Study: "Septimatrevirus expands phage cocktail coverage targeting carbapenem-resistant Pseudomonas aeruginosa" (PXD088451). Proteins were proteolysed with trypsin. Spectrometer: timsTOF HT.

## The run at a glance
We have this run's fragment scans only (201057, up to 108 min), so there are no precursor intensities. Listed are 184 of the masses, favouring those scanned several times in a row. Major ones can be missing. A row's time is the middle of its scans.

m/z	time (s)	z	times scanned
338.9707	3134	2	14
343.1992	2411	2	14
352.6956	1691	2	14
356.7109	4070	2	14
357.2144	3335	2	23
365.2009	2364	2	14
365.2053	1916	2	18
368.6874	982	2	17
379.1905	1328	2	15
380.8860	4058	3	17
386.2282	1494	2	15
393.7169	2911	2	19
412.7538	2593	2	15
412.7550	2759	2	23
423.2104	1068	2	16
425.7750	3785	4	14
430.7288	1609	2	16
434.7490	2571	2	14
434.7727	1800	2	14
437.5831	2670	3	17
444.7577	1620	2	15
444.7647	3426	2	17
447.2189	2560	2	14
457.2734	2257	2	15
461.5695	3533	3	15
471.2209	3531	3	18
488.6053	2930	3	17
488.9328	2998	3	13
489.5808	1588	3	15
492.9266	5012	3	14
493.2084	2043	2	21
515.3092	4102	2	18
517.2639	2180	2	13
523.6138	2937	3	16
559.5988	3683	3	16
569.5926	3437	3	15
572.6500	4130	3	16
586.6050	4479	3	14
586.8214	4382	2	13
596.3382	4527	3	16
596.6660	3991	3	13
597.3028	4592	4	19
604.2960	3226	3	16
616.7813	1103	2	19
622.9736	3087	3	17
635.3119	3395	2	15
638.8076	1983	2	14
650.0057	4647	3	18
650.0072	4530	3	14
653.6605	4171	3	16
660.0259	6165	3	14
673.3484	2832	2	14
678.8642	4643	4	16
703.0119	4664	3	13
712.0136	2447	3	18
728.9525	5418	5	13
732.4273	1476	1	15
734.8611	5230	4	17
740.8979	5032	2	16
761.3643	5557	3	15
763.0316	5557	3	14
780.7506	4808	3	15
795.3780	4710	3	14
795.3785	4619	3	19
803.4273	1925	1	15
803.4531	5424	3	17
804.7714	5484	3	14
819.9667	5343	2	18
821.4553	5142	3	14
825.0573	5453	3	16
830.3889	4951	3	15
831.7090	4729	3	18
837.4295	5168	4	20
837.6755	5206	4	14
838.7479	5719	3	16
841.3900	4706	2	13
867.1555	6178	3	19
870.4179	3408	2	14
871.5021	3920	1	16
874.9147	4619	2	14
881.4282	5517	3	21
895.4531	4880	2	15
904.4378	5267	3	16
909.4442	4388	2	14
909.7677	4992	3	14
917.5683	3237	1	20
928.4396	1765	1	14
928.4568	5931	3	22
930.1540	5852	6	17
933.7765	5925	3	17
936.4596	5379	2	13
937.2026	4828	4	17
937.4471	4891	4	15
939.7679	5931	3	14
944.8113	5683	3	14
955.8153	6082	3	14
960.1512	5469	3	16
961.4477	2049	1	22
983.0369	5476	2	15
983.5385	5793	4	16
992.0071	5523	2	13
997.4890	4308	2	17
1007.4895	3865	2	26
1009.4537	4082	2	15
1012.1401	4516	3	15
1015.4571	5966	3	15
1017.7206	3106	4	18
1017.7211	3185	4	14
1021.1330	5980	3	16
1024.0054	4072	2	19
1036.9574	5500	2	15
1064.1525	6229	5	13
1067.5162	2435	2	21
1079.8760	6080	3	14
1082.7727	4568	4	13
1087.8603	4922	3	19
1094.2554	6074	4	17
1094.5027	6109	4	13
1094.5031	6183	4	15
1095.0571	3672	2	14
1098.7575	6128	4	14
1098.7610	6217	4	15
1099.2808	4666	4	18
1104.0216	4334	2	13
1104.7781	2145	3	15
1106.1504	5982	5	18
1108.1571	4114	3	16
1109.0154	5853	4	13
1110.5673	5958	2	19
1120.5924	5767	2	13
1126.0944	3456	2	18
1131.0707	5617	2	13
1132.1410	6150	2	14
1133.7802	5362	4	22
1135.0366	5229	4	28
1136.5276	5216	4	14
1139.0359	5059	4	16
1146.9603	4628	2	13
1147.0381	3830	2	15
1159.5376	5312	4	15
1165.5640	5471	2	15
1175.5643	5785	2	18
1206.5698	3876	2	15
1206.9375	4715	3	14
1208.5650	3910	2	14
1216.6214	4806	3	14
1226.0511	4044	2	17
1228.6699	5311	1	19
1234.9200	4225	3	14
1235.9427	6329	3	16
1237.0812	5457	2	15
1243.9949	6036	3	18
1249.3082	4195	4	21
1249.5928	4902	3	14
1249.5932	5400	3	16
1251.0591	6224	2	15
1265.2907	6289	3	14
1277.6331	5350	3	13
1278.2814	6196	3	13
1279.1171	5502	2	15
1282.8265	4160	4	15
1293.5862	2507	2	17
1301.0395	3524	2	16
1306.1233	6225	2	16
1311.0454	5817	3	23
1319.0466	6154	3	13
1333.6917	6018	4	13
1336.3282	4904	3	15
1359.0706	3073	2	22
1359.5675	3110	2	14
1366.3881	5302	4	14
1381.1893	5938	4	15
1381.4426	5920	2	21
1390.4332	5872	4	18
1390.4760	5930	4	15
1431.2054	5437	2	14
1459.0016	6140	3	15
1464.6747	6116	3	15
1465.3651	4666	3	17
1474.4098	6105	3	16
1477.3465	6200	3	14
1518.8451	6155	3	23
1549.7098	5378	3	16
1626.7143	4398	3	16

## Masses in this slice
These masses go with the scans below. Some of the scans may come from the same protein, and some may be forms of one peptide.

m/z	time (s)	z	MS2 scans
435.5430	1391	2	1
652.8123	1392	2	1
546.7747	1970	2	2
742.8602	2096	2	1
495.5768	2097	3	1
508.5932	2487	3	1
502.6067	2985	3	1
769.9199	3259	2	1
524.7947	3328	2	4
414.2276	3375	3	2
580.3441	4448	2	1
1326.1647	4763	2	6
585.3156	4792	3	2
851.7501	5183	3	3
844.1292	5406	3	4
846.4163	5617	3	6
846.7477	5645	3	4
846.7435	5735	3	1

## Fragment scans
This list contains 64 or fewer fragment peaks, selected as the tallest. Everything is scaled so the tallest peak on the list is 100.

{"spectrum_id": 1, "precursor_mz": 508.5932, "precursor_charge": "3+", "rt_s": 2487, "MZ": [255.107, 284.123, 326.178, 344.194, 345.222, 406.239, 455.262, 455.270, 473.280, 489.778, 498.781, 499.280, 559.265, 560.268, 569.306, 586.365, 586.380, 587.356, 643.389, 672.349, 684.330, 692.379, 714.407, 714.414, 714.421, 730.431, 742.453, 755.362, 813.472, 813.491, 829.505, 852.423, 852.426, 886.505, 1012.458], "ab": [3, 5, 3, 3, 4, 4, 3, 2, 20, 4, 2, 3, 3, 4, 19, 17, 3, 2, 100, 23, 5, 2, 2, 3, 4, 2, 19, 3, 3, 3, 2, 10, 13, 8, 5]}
Proposed sequence: KGGC[+57.0215]VGIPADPEPAR
Confidence in the match: good
Peak annotations: {"y5": 569.306, "y6": 684.330, "y7": 755.362, "y8": 852.423, "b6": 559.265, "b7": 672.349, "y3-NH3": 326.178, "internal PAD": 284.123}
Apparently also in the isolation window: AGGSVGIQVAR, charge 2, m/z 507.79; its peaks: y3 345.222, y4 473.280, y5 586.365, y6 643.389, y7 742.453, y9 886.505

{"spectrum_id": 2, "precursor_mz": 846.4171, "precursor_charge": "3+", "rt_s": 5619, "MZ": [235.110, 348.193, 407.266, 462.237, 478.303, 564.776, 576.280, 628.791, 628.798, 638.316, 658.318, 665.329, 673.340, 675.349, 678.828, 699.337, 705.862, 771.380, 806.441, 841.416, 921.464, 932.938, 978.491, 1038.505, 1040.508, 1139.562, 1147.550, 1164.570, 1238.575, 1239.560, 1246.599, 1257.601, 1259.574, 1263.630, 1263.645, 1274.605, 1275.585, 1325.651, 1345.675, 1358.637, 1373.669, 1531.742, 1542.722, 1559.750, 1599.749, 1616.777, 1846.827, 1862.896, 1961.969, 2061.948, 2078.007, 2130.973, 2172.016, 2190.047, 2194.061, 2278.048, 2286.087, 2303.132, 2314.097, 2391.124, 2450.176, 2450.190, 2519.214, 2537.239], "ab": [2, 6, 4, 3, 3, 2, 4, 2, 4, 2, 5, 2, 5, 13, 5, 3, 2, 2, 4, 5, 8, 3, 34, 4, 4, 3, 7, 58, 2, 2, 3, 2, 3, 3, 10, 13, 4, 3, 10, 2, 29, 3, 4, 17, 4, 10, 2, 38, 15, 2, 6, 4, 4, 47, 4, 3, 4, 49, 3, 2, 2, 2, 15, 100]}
Proposed sequence: SFINNVPHMSFVWGDDNVAFLK
Confidence in the match: firm
Peak annotations: {"y3": 407.266, "y4": 478.303, "y7": 806.441, "y8": 921.464, "y9": 978.491, "y10": 1164.570, "y11": 1263.630, "y12++": 705.862, "y16": 1862.896, "y17": 1961.969, "y18++": 1038.505, "y19": 2190.047, "y20": 2303.132, "y21": 2450.190, "b2": 235.110, "b3": 348.193, "b4": 462.237, "b5": 576.280, "b6": 675.349, "b9": 1040.508, "b11": 1274.605, "b12": 1373.669, "b13": 1559.750, "b14": 1616.777, "b16": 1846.827, "b19": 2130.973, "b20": 2278.048, "b21": 2391.124, "y10-NH3": 1147.550, "y11-NH3": 1246.599, "y19-H2O": 2172.016, "y20-NH3": 2286.087, "b6-NH3": 658.318, "b11-H2O++": 628.798, "b12-NH3++": 678.828, "b13-NH3": 1542.722, "b13-H2O++": 771.380, "b14-NH3": 1599.749, "a12": 1345.675, "precursor": 2537.239}

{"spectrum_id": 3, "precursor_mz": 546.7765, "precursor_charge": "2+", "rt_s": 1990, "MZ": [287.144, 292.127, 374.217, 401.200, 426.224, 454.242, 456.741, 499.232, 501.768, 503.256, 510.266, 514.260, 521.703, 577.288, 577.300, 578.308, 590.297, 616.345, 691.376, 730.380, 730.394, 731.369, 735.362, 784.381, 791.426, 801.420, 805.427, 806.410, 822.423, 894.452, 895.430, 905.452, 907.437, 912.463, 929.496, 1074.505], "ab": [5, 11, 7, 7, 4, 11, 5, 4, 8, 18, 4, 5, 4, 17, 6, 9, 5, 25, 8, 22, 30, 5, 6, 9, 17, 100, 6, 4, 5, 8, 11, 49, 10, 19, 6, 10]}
Proposed sequence: YQANLEQAR
Confidence in the match: firm
Peak annotations: {"y3": 374.217, "y4": 503.256, "y5": 616.345, "y6": 730.380, "y7": 801.420, "y8": 929.496, "b2": 292.127, "b5": 590.297, "y7-NH3": 784.381, "y8-NH3": 912.463}

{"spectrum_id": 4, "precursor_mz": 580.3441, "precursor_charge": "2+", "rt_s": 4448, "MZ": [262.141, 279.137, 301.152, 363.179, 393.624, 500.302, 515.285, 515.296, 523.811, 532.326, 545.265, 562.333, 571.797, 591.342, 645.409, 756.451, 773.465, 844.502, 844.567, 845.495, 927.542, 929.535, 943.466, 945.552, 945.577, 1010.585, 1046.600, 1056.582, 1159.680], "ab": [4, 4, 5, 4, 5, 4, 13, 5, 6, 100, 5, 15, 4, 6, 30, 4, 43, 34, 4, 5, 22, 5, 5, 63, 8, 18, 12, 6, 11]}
Proposed sequence: ITTAQIPFLR
Confidence in the match: firm
Peak annotations: {"y4": 532.326, "y5": 645.409, "y6": 773.465, "y7": 844.502, "y8": 945.552, "y9": 1046.600, "y9++": 523.811, "b5": 515.285, "y4-NH3": 515.296, "y6-NH3": 756.451, "y8-H2O": 927.542, "precursor": 1159.680, "internal TAQ": 301.152}

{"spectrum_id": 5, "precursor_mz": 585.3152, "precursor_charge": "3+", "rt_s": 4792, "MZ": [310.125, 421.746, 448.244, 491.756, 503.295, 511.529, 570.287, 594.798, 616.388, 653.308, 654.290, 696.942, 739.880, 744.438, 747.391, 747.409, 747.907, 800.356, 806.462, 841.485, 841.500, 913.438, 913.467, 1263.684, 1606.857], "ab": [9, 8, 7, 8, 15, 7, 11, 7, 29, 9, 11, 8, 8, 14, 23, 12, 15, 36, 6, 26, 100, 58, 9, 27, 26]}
Proposed sequence: FLTEHGDLPQIGWLK
Confidence in the match: firm
Peak annotations: {"y4": 503.295, "y5": 616.388, "y6": 744.438, "y7": 841.500, "y11": 1263.684, "y13++": 747.391, "y14": 1606.857, "b7": 800.356, "b8": 913.438}

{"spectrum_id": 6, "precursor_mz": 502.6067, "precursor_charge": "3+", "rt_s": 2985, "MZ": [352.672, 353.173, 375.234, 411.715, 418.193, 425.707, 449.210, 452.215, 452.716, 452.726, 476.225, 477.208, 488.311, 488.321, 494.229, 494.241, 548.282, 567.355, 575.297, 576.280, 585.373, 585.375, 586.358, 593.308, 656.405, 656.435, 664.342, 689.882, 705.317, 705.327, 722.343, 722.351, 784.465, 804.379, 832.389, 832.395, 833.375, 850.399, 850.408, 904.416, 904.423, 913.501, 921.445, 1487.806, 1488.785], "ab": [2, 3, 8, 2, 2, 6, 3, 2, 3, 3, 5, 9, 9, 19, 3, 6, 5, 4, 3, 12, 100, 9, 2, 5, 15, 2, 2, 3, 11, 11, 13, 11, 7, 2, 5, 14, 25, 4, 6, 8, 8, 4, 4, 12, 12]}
Proposed sequence: QEVHVEQAPLLSR
Confidence in the match: firm
Peak annotations: {"y3": 375.234, "y4": 488.321, "y5": 585.373, "y6": 656.405, "y7": 784.465, "y8": 913.501, "b4": 494.241, "b5": 593.308, "b6": 722.343, "b7": 850.408, "b7++": 425.707, "b8": 921.445, "y5-H2O": 567.355, "b4-H2O": 476.225, "b4-NH3": 477.208, "b5-H2O": 575.297, "b5-NH3": 576.280, "b6-NH3": 705.317, "b6-H2O++": 352.672, "b7-H2O": 832.395, "b7-NH3": 833.375, "b8-NH3": 904.416, "b8-H2O++": 452.215, "b8-NH3++": 452.716}

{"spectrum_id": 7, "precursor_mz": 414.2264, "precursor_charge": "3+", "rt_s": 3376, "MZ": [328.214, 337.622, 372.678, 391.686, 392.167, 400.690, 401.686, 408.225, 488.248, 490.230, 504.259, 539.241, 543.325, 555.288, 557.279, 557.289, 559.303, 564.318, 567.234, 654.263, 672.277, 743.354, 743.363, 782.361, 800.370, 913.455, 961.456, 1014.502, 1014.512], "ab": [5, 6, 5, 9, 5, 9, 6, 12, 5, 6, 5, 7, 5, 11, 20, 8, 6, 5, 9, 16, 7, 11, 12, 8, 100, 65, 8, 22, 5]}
Proposed sequence: LLTLGGEWHSK
Confidence in the match: firm
Peak annotations: {"y4": 557.279, "y6": 743.354, "y7": 800.370, "y7++": 400.690, "y8": 913.455, "y9": 1014.502, "b9++": 504.259, "y7-H2O": 782.361, "y7-H2O++": 391.686, "y7-NH3++": 392.167, "y10-H2O++": 555.288, "precursor-H2O+++": 408.225}

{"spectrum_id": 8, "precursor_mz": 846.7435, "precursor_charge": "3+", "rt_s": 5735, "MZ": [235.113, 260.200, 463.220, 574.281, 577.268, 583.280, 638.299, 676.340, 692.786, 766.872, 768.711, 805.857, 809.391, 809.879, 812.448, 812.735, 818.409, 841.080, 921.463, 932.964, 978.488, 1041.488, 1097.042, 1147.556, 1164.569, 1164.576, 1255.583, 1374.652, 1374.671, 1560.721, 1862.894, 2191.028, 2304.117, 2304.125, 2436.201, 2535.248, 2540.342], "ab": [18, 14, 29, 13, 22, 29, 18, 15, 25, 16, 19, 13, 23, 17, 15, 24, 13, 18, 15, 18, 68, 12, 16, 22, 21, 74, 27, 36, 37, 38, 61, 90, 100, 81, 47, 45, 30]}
Against scan 2, this peptide measures about 0.98 Da heavier. Recurring here: scan 2's y8, y9, y10 and y16. Shifted by that mass: scan 2's b4 to 463.220, b5 to 577.268, b6 to 676.340, b9 to 1041.488, b12 to 1374.652.
Proposed sequence: SFIN[+0.9840]NVPHMSFVWGDDNVAFLK
Confidence in the match: good
Peak annotations: {"y2": 260.200, "y8": 921.463, "y9": 978.488, "y10": 1164.569, "y16": 1862.894, "y19": 2191.028, "y20": 2304.117, "y20+++": 768.711, "b4": 463.220, "b5": 577.268, "b6": 676.340, "b9": 1041.488, "b11++": 638.299, "b12": 1374.652, "b13": 1560.721, "b14++": 809.391, "y10-NH3": 1147.556, "y10-NH3++": 574.281, "precursor-NH3+++": 841.080}

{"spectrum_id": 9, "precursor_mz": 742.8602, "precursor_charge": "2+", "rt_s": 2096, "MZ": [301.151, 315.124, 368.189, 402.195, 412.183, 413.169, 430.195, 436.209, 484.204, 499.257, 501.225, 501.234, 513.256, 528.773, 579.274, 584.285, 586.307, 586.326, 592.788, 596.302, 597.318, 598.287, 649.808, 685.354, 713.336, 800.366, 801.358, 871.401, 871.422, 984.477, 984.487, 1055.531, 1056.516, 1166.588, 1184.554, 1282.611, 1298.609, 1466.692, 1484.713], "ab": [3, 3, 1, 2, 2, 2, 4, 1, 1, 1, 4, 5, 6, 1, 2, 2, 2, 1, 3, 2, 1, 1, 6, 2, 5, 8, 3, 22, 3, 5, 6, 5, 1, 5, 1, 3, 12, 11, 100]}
Proposed sequence: SVNEALASEASHNR
Confidence in the match: firm
From: Uncharacterized protein (A0A6M4B9V6, Pseudomonas phage Epa15)
Peak annotations: {"y4": 513.256, "y5": 584.285, "y6": 713.336, "y7": 800.366, "y8": 871.401, "y8++": 436.209, "y9": 984.487, "y10": 1055.531, "y11": 1184.554, "y11++": 592.788, "y12": 1298.609, "y12++": 649.808, "b3": 301.151, "b4": 430.195, "b5": 501.234, "b7": 685.354, "b4-H2O": 412.183, "b4-NH3": 413.169, "b5-NH3": 484.204, "b6-H2O": 596.302, "precursor": 1484.713}

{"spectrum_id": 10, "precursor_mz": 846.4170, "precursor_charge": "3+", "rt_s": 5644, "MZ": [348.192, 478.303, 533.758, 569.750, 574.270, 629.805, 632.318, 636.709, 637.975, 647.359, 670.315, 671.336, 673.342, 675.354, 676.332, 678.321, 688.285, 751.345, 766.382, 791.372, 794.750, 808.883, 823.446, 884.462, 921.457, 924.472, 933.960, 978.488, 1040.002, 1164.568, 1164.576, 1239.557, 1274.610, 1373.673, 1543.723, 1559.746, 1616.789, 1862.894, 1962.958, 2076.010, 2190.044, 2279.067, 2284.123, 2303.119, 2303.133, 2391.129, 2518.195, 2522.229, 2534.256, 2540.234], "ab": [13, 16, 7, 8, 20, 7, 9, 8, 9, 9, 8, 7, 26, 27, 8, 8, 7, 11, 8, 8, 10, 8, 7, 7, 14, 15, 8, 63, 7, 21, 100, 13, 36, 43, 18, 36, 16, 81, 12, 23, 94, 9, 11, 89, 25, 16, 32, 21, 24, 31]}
Same precursor as scan 2 and at about the same time. The peaks in common include scan 2's b21, y4, y8, y9, y10, y16, y19 and y20.
Proposed sequence: SFINNVPHMSFVWGDDNVAFLK
Confidence in the match: good
Peak annotations: {"y4": 478.303, "y8": 921.457, "y9": 978.488, "y10": 1164.568, "y11++": 632.318, "y16": 1862.894, "y18": 2076.010, "y19": 2190.044, "y20": 2303.133, "b3": 348.192, "b6": 675.354, "b11": 1274.610, "b12": 1373.673, "b13": 1559.746, "b14": 1616.789, "b14++": 808.883, "b21": 2391.129, "y10-NH3++": 574.270}

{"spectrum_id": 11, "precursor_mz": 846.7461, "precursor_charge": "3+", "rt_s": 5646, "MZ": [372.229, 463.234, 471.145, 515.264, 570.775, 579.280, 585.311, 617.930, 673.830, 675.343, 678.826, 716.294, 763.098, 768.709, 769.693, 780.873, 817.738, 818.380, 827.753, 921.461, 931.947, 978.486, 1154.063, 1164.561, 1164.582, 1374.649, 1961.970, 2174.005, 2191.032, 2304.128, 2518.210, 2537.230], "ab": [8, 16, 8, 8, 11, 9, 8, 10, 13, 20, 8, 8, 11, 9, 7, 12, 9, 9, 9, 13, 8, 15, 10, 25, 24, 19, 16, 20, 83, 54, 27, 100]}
Proposed sequence: SFIN[+0.9840]NVPHMSFVWGDDNVAFLK
Confidence in the match: tentative
Lower-ranked matches: SFINN[+0.9840]VPHMSFVWGDDNVAFLK, tentative
Localization is not certain.
Peak annotations under the best match: {"y8": 921.461, "y9": 978.486, "y10": 1164.561, "y16++": 931.947, "y17": 1961.970, "y19": 2191.032, "y20": 2304.128, "y20+++": 768.709, "b12": 1374.649, "b13++": 780.873, "y19-NH3": 2174.005, "b12-H2O++": 678.826}

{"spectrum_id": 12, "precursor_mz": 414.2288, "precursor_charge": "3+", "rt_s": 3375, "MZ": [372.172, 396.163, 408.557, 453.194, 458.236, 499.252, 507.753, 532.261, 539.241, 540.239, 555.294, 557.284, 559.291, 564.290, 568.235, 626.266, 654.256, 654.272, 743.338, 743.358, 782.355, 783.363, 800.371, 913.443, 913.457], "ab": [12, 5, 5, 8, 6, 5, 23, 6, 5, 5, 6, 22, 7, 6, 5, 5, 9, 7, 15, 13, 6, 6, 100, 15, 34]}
Same precursor as scan 7 and at about the same time. Recurring here: scan 7's y4, y6, y7 and y8.
Proposed sequence: LLTLGGEWHSK
Confidence in the match: firm
Peak annotations: {"y4": 557.284, "y6": 743.338, "y6++": 372.172, "y7": 800.371, "y8": 913.457, "y9++": 507.753, "y10++": 564.290, "y7-H2O": 782.355, "y10-H2O++": 555.294, "precursor-NH3+++": 408.557}

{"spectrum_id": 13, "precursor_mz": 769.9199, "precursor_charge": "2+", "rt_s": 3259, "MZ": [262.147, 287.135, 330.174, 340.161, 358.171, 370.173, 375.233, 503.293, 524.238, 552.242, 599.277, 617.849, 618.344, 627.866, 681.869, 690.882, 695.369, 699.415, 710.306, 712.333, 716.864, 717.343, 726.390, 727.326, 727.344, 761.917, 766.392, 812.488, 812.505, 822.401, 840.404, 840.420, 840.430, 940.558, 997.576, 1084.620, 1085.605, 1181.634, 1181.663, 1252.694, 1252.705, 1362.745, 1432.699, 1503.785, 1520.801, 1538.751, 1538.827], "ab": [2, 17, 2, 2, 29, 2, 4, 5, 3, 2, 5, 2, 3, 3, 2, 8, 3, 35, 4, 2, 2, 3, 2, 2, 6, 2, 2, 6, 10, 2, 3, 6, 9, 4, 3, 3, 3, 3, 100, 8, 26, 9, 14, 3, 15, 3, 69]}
Proposed sequence: SAQAPSGQLPVQISR
Confidence in the match: firm
Peak annotations: {"y2": 262.147, "y3": 375.233, "y4": 503.293, "y6": 699.415, "y7": 812.505, "y8": 940.558, "y9": 997.576, "y10": 1084.620, "y11": 1181.663, "y12": 1252.705, "y13++": 690.882, "b3": 287.135, "b4": 358.171, "b7": 599.277, "b8": 727.344, "b9": 840.420, "y12-H2O++": 617.849, "y12-NH3++": 618.344, "y13-H2O": 1362.745, "y13-H2O++": 681.869, "b4-H2O": 340.161, "b8-NH3": 710.306, "b9-H2O": 822.401, "a4": 330.174, "precursor": 1538.827, "internal PSGQ": 370.173}

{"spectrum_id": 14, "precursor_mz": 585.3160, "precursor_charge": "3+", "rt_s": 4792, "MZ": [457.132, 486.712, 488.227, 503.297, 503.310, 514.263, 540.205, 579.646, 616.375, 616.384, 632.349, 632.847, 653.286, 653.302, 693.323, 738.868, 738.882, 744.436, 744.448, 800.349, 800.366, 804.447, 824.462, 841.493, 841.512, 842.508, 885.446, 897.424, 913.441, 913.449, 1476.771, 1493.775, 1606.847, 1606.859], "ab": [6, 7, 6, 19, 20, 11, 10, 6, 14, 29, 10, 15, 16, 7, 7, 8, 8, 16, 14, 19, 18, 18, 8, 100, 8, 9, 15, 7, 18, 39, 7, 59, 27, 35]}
Same precursor as scan 5 and at about the same time. Recurring here: that scan's b8, y4, y5, y6, y7 and y14.
Proposed sequence: FLTEHGDLPQIGWLK
Confidence in the match: firm
Peak annotations: {"y4": 503.297, "y5": 616.384, "y6": 744.436, "y7": 841.493, "y11++": 632.349, "y13": 1493.775, "y14": 1606.859, "b8": 913.441, "y7-NH3": 824.462, "y13-NH3++": 738.882, "b13-H2O++": 738.868, "a8": 885.446, "y11++ isotope": 632.847}

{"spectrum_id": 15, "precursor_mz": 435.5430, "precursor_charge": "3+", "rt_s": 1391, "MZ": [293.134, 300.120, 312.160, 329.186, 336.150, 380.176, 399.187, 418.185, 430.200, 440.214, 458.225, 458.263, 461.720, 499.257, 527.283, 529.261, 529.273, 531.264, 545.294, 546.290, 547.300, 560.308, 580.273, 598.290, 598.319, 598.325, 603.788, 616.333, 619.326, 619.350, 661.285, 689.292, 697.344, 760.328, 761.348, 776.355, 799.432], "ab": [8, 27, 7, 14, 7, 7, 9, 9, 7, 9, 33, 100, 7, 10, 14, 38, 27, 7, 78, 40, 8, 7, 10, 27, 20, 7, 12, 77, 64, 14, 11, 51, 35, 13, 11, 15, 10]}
Proposed sequence: KEAEAC[+57.0215]ASPDVK
Confidence in the match: firm
Peak annotations: {"y4": 458.263, "y5": 545.294, "y6": 616.333, "y7": 776.355, "b3": 329.186, "b4": 458.225, "b5": 529.261, "b6": 689.292, "b7": 760.328, "y5-H2O": 527.283, "y6-H2O": 598.319, "y7-NH3++": 380.176, "b3-NH3": 312.160, "b4-H2O": 440.214, "b6-H2O++": 336.150, "internal SPD": 300.120, "internal SPDV": 399.187}

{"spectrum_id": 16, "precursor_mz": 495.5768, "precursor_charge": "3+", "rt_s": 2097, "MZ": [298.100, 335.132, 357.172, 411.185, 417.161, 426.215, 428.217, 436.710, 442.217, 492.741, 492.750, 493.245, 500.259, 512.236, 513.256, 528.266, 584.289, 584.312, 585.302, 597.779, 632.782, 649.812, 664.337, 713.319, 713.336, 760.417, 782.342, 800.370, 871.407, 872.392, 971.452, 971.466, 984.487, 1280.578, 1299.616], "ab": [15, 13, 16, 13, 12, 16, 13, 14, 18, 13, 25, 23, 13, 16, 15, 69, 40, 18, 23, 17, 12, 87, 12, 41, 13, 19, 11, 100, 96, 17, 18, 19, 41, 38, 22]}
Same neutral mass as scan 9, in a different charge state and at about the same time. Recurring here: that scan's y4, y5, y6, y7, y8, y9 and y12++.
Proposed sequence: SVNEALASEASHNR
Confidence in the match: firm
From: Uncharacterized protein (A0A6M4B9V6, Pseudomonas phage Epa15)
Peak annotations: {"y4": 513.256, "y5": 584.289, "y6": 713.336, "y6++": 357.172, "y7": 800.370, "y8": 871.407, "y9": 984.487, "y9++": 492.750, "y10++": 528.266, "y12++": 649.812, "internal NEAL": 428.217}

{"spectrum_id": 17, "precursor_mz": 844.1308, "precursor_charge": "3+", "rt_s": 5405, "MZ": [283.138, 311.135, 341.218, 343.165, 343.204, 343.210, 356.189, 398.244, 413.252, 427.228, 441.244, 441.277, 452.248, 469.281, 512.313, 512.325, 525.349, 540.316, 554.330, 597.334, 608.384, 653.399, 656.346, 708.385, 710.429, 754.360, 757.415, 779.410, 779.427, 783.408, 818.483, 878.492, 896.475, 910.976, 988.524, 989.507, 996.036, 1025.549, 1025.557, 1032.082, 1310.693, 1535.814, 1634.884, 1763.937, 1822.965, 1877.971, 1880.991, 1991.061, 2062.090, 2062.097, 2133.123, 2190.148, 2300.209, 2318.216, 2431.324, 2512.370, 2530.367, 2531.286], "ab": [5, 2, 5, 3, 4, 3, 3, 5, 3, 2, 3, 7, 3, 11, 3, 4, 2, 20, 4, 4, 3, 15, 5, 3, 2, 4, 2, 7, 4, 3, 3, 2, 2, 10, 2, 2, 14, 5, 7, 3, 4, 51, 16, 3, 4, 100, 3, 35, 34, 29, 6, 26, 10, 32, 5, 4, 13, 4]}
Proposed sequence: VIQGAAIGGEVPGAWVFVAEHVPAR
Confidence in the match: firm
Peak annotations: {"y3": 343.210, "y6": 708.385, "y7": 779.410, "y8": 878.492, "y9": 1025.549, "y11": 1310.693, "y14": 1535.814, "y15": 1634.884, "y16": 1763.937, "y17++": 910.976, "y18": 1877.971, "y19": 1991.061, "y19++": 996.036, "y20": 2062.090, "y21": 2133.123, "y22": 2190.148, "y23": 2318.216, "y24": 2431.324, "b3": 341.218, "b4": 398.244, "b5": 469.281, "b6": 540.316, "b7": 653.399, "b8": 710.429, "b10": 896.475, "b19": 1822.965, "y23-H2O": 2300.209, "b5-NH3": 452.248, "precursor": 2530.367, "internal GGEV": 343.165}

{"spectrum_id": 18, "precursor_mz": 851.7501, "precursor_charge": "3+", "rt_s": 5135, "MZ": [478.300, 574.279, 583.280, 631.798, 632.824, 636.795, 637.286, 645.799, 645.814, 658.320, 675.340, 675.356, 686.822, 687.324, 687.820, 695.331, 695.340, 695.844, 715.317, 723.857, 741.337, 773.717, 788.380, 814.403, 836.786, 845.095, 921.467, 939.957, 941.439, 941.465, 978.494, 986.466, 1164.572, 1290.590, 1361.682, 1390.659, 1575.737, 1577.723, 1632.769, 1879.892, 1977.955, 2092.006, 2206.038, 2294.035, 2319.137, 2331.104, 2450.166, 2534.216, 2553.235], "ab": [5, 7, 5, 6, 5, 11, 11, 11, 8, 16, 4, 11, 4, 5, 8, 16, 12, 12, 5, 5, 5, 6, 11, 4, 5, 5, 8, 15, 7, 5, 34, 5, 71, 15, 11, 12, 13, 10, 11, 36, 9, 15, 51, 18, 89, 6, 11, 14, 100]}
Against scan 2, the neutral mass is about 16.00 Da heavier. Recurring here: scan 2's b6, y4, y8, y9 and y10. Moved by the same mass: scan 2's b11 to 1290.590, b13 to 1575.737, b14 to 1632.769, b20 to 2294.035, y17 to 1977.955.
Proposed sequence: SFINNVPHM[+15.9949]SFVWGDDNVAFLK
Confidence in the match: firm
Peak annotations: {"y4": 478.300, "y8": 921.467, "y9": 978.494, "y10": 1164.572, "y16++": 939.957, "y17": 1977.955, "y18": 2092.006, "y19": 2206.038, "y20": 2319.137, "y20+++": 773.717, "b6": 675.340, "b11": 1290.590, "b11++": 645.799, "b12++": 695.331, "b13": 1575.737, "b13++": 788.380, "b14": 1632.769, "b20": 2294.035, "y10-NH3++": 574.279, "b6-NH3": 658.320, "b11-H2O++": 636.795, "b11-NH3++": 637.286, "b12-NH3++": 686.822, "precursor": 2553.235, "b12-NH3++ isotope": 687.324}

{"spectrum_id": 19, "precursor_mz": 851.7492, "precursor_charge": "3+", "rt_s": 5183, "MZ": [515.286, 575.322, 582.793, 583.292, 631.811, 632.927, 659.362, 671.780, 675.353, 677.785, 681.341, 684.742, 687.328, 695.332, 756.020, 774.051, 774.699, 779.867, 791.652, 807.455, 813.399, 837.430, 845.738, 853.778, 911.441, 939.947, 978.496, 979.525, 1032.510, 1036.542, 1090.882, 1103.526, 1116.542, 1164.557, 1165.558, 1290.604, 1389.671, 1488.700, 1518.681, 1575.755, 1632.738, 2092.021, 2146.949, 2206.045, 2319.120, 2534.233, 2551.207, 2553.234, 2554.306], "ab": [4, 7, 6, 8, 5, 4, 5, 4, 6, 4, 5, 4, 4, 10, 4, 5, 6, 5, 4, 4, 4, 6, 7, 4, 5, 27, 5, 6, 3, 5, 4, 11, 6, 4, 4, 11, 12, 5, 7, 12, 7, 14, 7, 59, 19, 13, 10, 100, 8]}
The same precursor as scan 18. The peaks in common include that scan's b13, b14, y9, y10, y16++, y18, y19 and y20.
Proposed sequence: SFINNVPHM[+15.9949]SFVWGDDNVAFLK
Confidence in the match: good
Peak annotations: {"y9": 978.496, "y10": 1164.557, "y10++": 582.793, "y16++": 939.947, "y18": 2092.021, "y19": 2206.045, "y19++": 1103.526, "y20": 2319.120, "b6": 675.353, "b11": 1290.604, "b12": 1389.671, "b12++": 695.332, "b13": 1575.755, "b14": 1632.738, "b19": 2146.949, "b13-NH3++": 779.867, "precursor-H2O+++": 845.738, "precursor": 2553.234, "y10 isotope": 1165.558}

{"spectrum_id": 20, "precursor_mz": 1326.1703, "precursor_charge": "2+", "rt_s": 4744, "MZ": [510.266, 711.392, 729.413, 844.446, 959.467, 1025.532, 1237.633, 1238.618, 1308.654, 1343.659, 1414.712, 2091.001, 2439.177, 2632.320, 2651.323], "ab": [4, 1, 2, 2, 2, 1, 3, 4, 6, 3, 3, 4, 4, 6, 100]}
Proposed sequence: unassigned

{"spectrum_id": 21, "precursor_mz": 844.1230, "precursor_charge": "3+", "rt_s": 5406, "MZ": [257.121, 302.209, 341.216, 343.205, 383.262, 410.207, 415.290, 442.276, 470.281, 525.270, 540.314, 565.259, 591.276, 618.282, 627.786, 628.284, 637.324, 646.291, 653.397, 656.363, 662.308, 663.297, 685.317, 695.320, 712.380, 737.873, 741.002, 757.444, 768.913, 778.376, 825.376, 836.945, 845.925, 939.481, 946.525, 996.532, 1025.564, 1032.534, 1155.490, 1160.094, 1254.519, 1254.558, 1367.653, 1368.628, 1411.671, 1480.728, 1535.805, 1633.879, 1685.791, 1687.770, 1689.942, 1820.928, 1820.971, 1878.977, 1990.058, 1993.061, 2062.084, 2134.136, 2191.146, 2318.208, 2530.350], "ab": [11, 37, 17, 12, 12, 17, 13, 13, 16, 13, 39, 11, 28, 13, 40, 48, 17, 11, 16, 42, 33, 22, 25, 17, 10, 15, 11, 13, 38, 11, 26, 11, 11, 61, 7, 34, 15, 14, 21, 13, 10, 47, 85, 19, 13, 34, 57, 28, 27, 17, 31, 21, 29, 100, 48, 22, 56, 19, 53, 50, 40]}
Same precursor as scan 17 and at about the same time. Shared peaks include scan 17's b3, b6, b7, y3, y9, y14, y20 and y23.
Proposed sequence: VIQGAAIGGEVPGAWVFVAEHVPAR
Confidence in the match: good
Peak annotations: {"y3": 343.205, "y4": 442.276, "y9": 1025.564, "y14": 1535.805, "y17": 1820.928, "y18++": 939.481, "y20": 2062.084, "y23": 2318.208, "b3": 341.216, "b6": 540.314, "b7": 653.397, "precursor": 2530.350}

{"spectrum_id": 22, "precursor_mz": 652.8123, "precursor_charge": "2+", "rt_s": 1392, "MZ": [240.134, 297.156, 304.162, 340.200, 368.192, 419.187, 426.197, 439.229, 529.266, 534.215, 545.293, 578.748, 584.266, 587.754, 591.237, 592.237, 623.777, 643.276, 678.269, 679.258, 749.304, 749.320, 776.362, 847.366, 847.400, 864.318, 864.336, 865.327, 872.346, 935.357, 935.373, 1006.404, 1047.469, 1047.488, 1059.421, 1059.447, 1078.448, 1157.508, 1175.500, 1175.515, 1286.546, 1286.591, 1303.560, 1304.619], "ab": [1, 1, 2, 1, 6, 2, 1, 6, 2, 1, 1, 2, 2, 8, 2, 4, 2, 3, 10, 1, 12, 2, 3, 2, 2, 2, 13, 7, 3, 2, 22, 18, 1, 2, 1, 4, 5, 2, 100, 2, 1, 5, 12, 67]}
The same neutral mass as scan 15, at another charge and at about the same time. Shared peaks include scan 15's b5, y5 and y7.
Proposed sequence: KEAEAC[+57.0215]ASPDVK
Confidence in the match: good
Peak annotations: {"y5": 545.293, "y7": 776.362, "y8": 847.400, "y10": 1047.469, "b5": 529.266, "b8": 847.366, "b10": 1059.447, "b2-H2O": 240.134, "precursor": 1304.619}
Apparently also in the isolation window: GAPAAADASGDDER, charge 2, m/z 651.79; its peaks: b4 297.156, y2 304.162, b5 368.192, y3 419.187, b6 439.229, y4 534.215, y5 591.237, y6 678.269, y7 749.304, y8 864.336, y9 935.373, y10 1006.404

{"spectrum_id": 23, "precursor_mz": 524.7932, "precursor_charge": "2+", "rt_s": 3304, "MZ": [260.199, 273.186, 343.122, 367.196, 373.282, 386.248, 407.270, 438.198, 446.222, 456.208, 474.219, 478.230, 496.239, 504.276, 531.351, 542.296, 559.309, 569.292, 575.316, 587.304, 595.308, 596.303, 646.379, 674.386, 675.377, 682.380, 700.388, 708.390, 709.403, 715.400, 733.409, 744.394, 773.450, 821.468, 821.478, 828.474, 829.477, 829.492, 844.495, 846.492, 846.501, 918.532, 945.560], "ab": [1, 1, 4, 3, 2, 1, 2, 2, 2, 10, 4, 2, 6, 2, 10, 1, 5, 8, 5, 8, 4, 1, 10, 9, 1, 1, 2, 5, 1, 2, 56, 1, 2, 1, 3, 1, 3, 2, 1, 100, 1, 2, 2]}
Proposed sequence: GFAVVATEVR
Confidence in the match: good
Peak annotations: {"y4": 504.276, "y5": 575.316, "y6": 674.386, "y7": 773.450, "y8": 844.495}
Apparently also in the isolation window: EPLLVEYGK, charge 2, m/z 524.29; its peaks: y3 367.196, y4 496.239, y5 595.308, y6 708.390, y7 821.478, y8 918.532

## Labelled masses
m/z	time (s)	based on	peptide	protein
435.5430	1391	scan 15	KEAEAC[+57.0215]ASPDVK	-
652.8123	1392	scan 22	KEAEAC[+57.0215]ASPDVK	-
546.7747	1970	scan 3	YQANLEQAR	-
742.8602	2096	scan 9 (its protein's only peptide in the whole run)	SVNEALASEASHNR	Uncharacterized protein (A0A6M4B9V6) (rests on one peptide)
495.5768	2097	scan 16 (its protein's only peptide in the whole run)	SVNEALASEASHNR	Uncharacterized protein (A0A6M4B9V6) (rests on one peptide)
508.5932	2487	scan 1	KGGC[+57.0215]VGIPADPEPAR	-
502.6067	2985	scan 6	QEVHVEQAPLLSR	-
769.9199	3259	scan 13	SAQAPSGQLPVQISR	-
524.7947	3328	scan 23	GFAVVATEVR	-
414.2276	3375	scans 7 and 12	LLTLGGEWHSK	-
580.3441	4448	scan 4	ITTAQIPFLR	-
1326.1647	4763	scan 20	no label	-
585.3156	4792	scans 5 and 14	FLTEHGDLPQIGWLK	-
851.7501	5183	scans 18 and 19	SFINNVPHM[+15.9949]SFVWGDDNVAFLK	-
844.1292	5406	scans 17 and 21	VIQGAAIGGEVPGAWVFVAEHVPAR	-
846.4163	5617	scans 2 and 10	SFINNVPHMSFVWGDDNVAFLK	-
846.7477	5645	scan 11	SFIN[+0.9840]NVPHMSFVWGDDNVAFLK (only a guess)	-
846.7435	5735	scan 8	SFIN[+0.9840]NVPHMSFVWGDDNVAFLK	-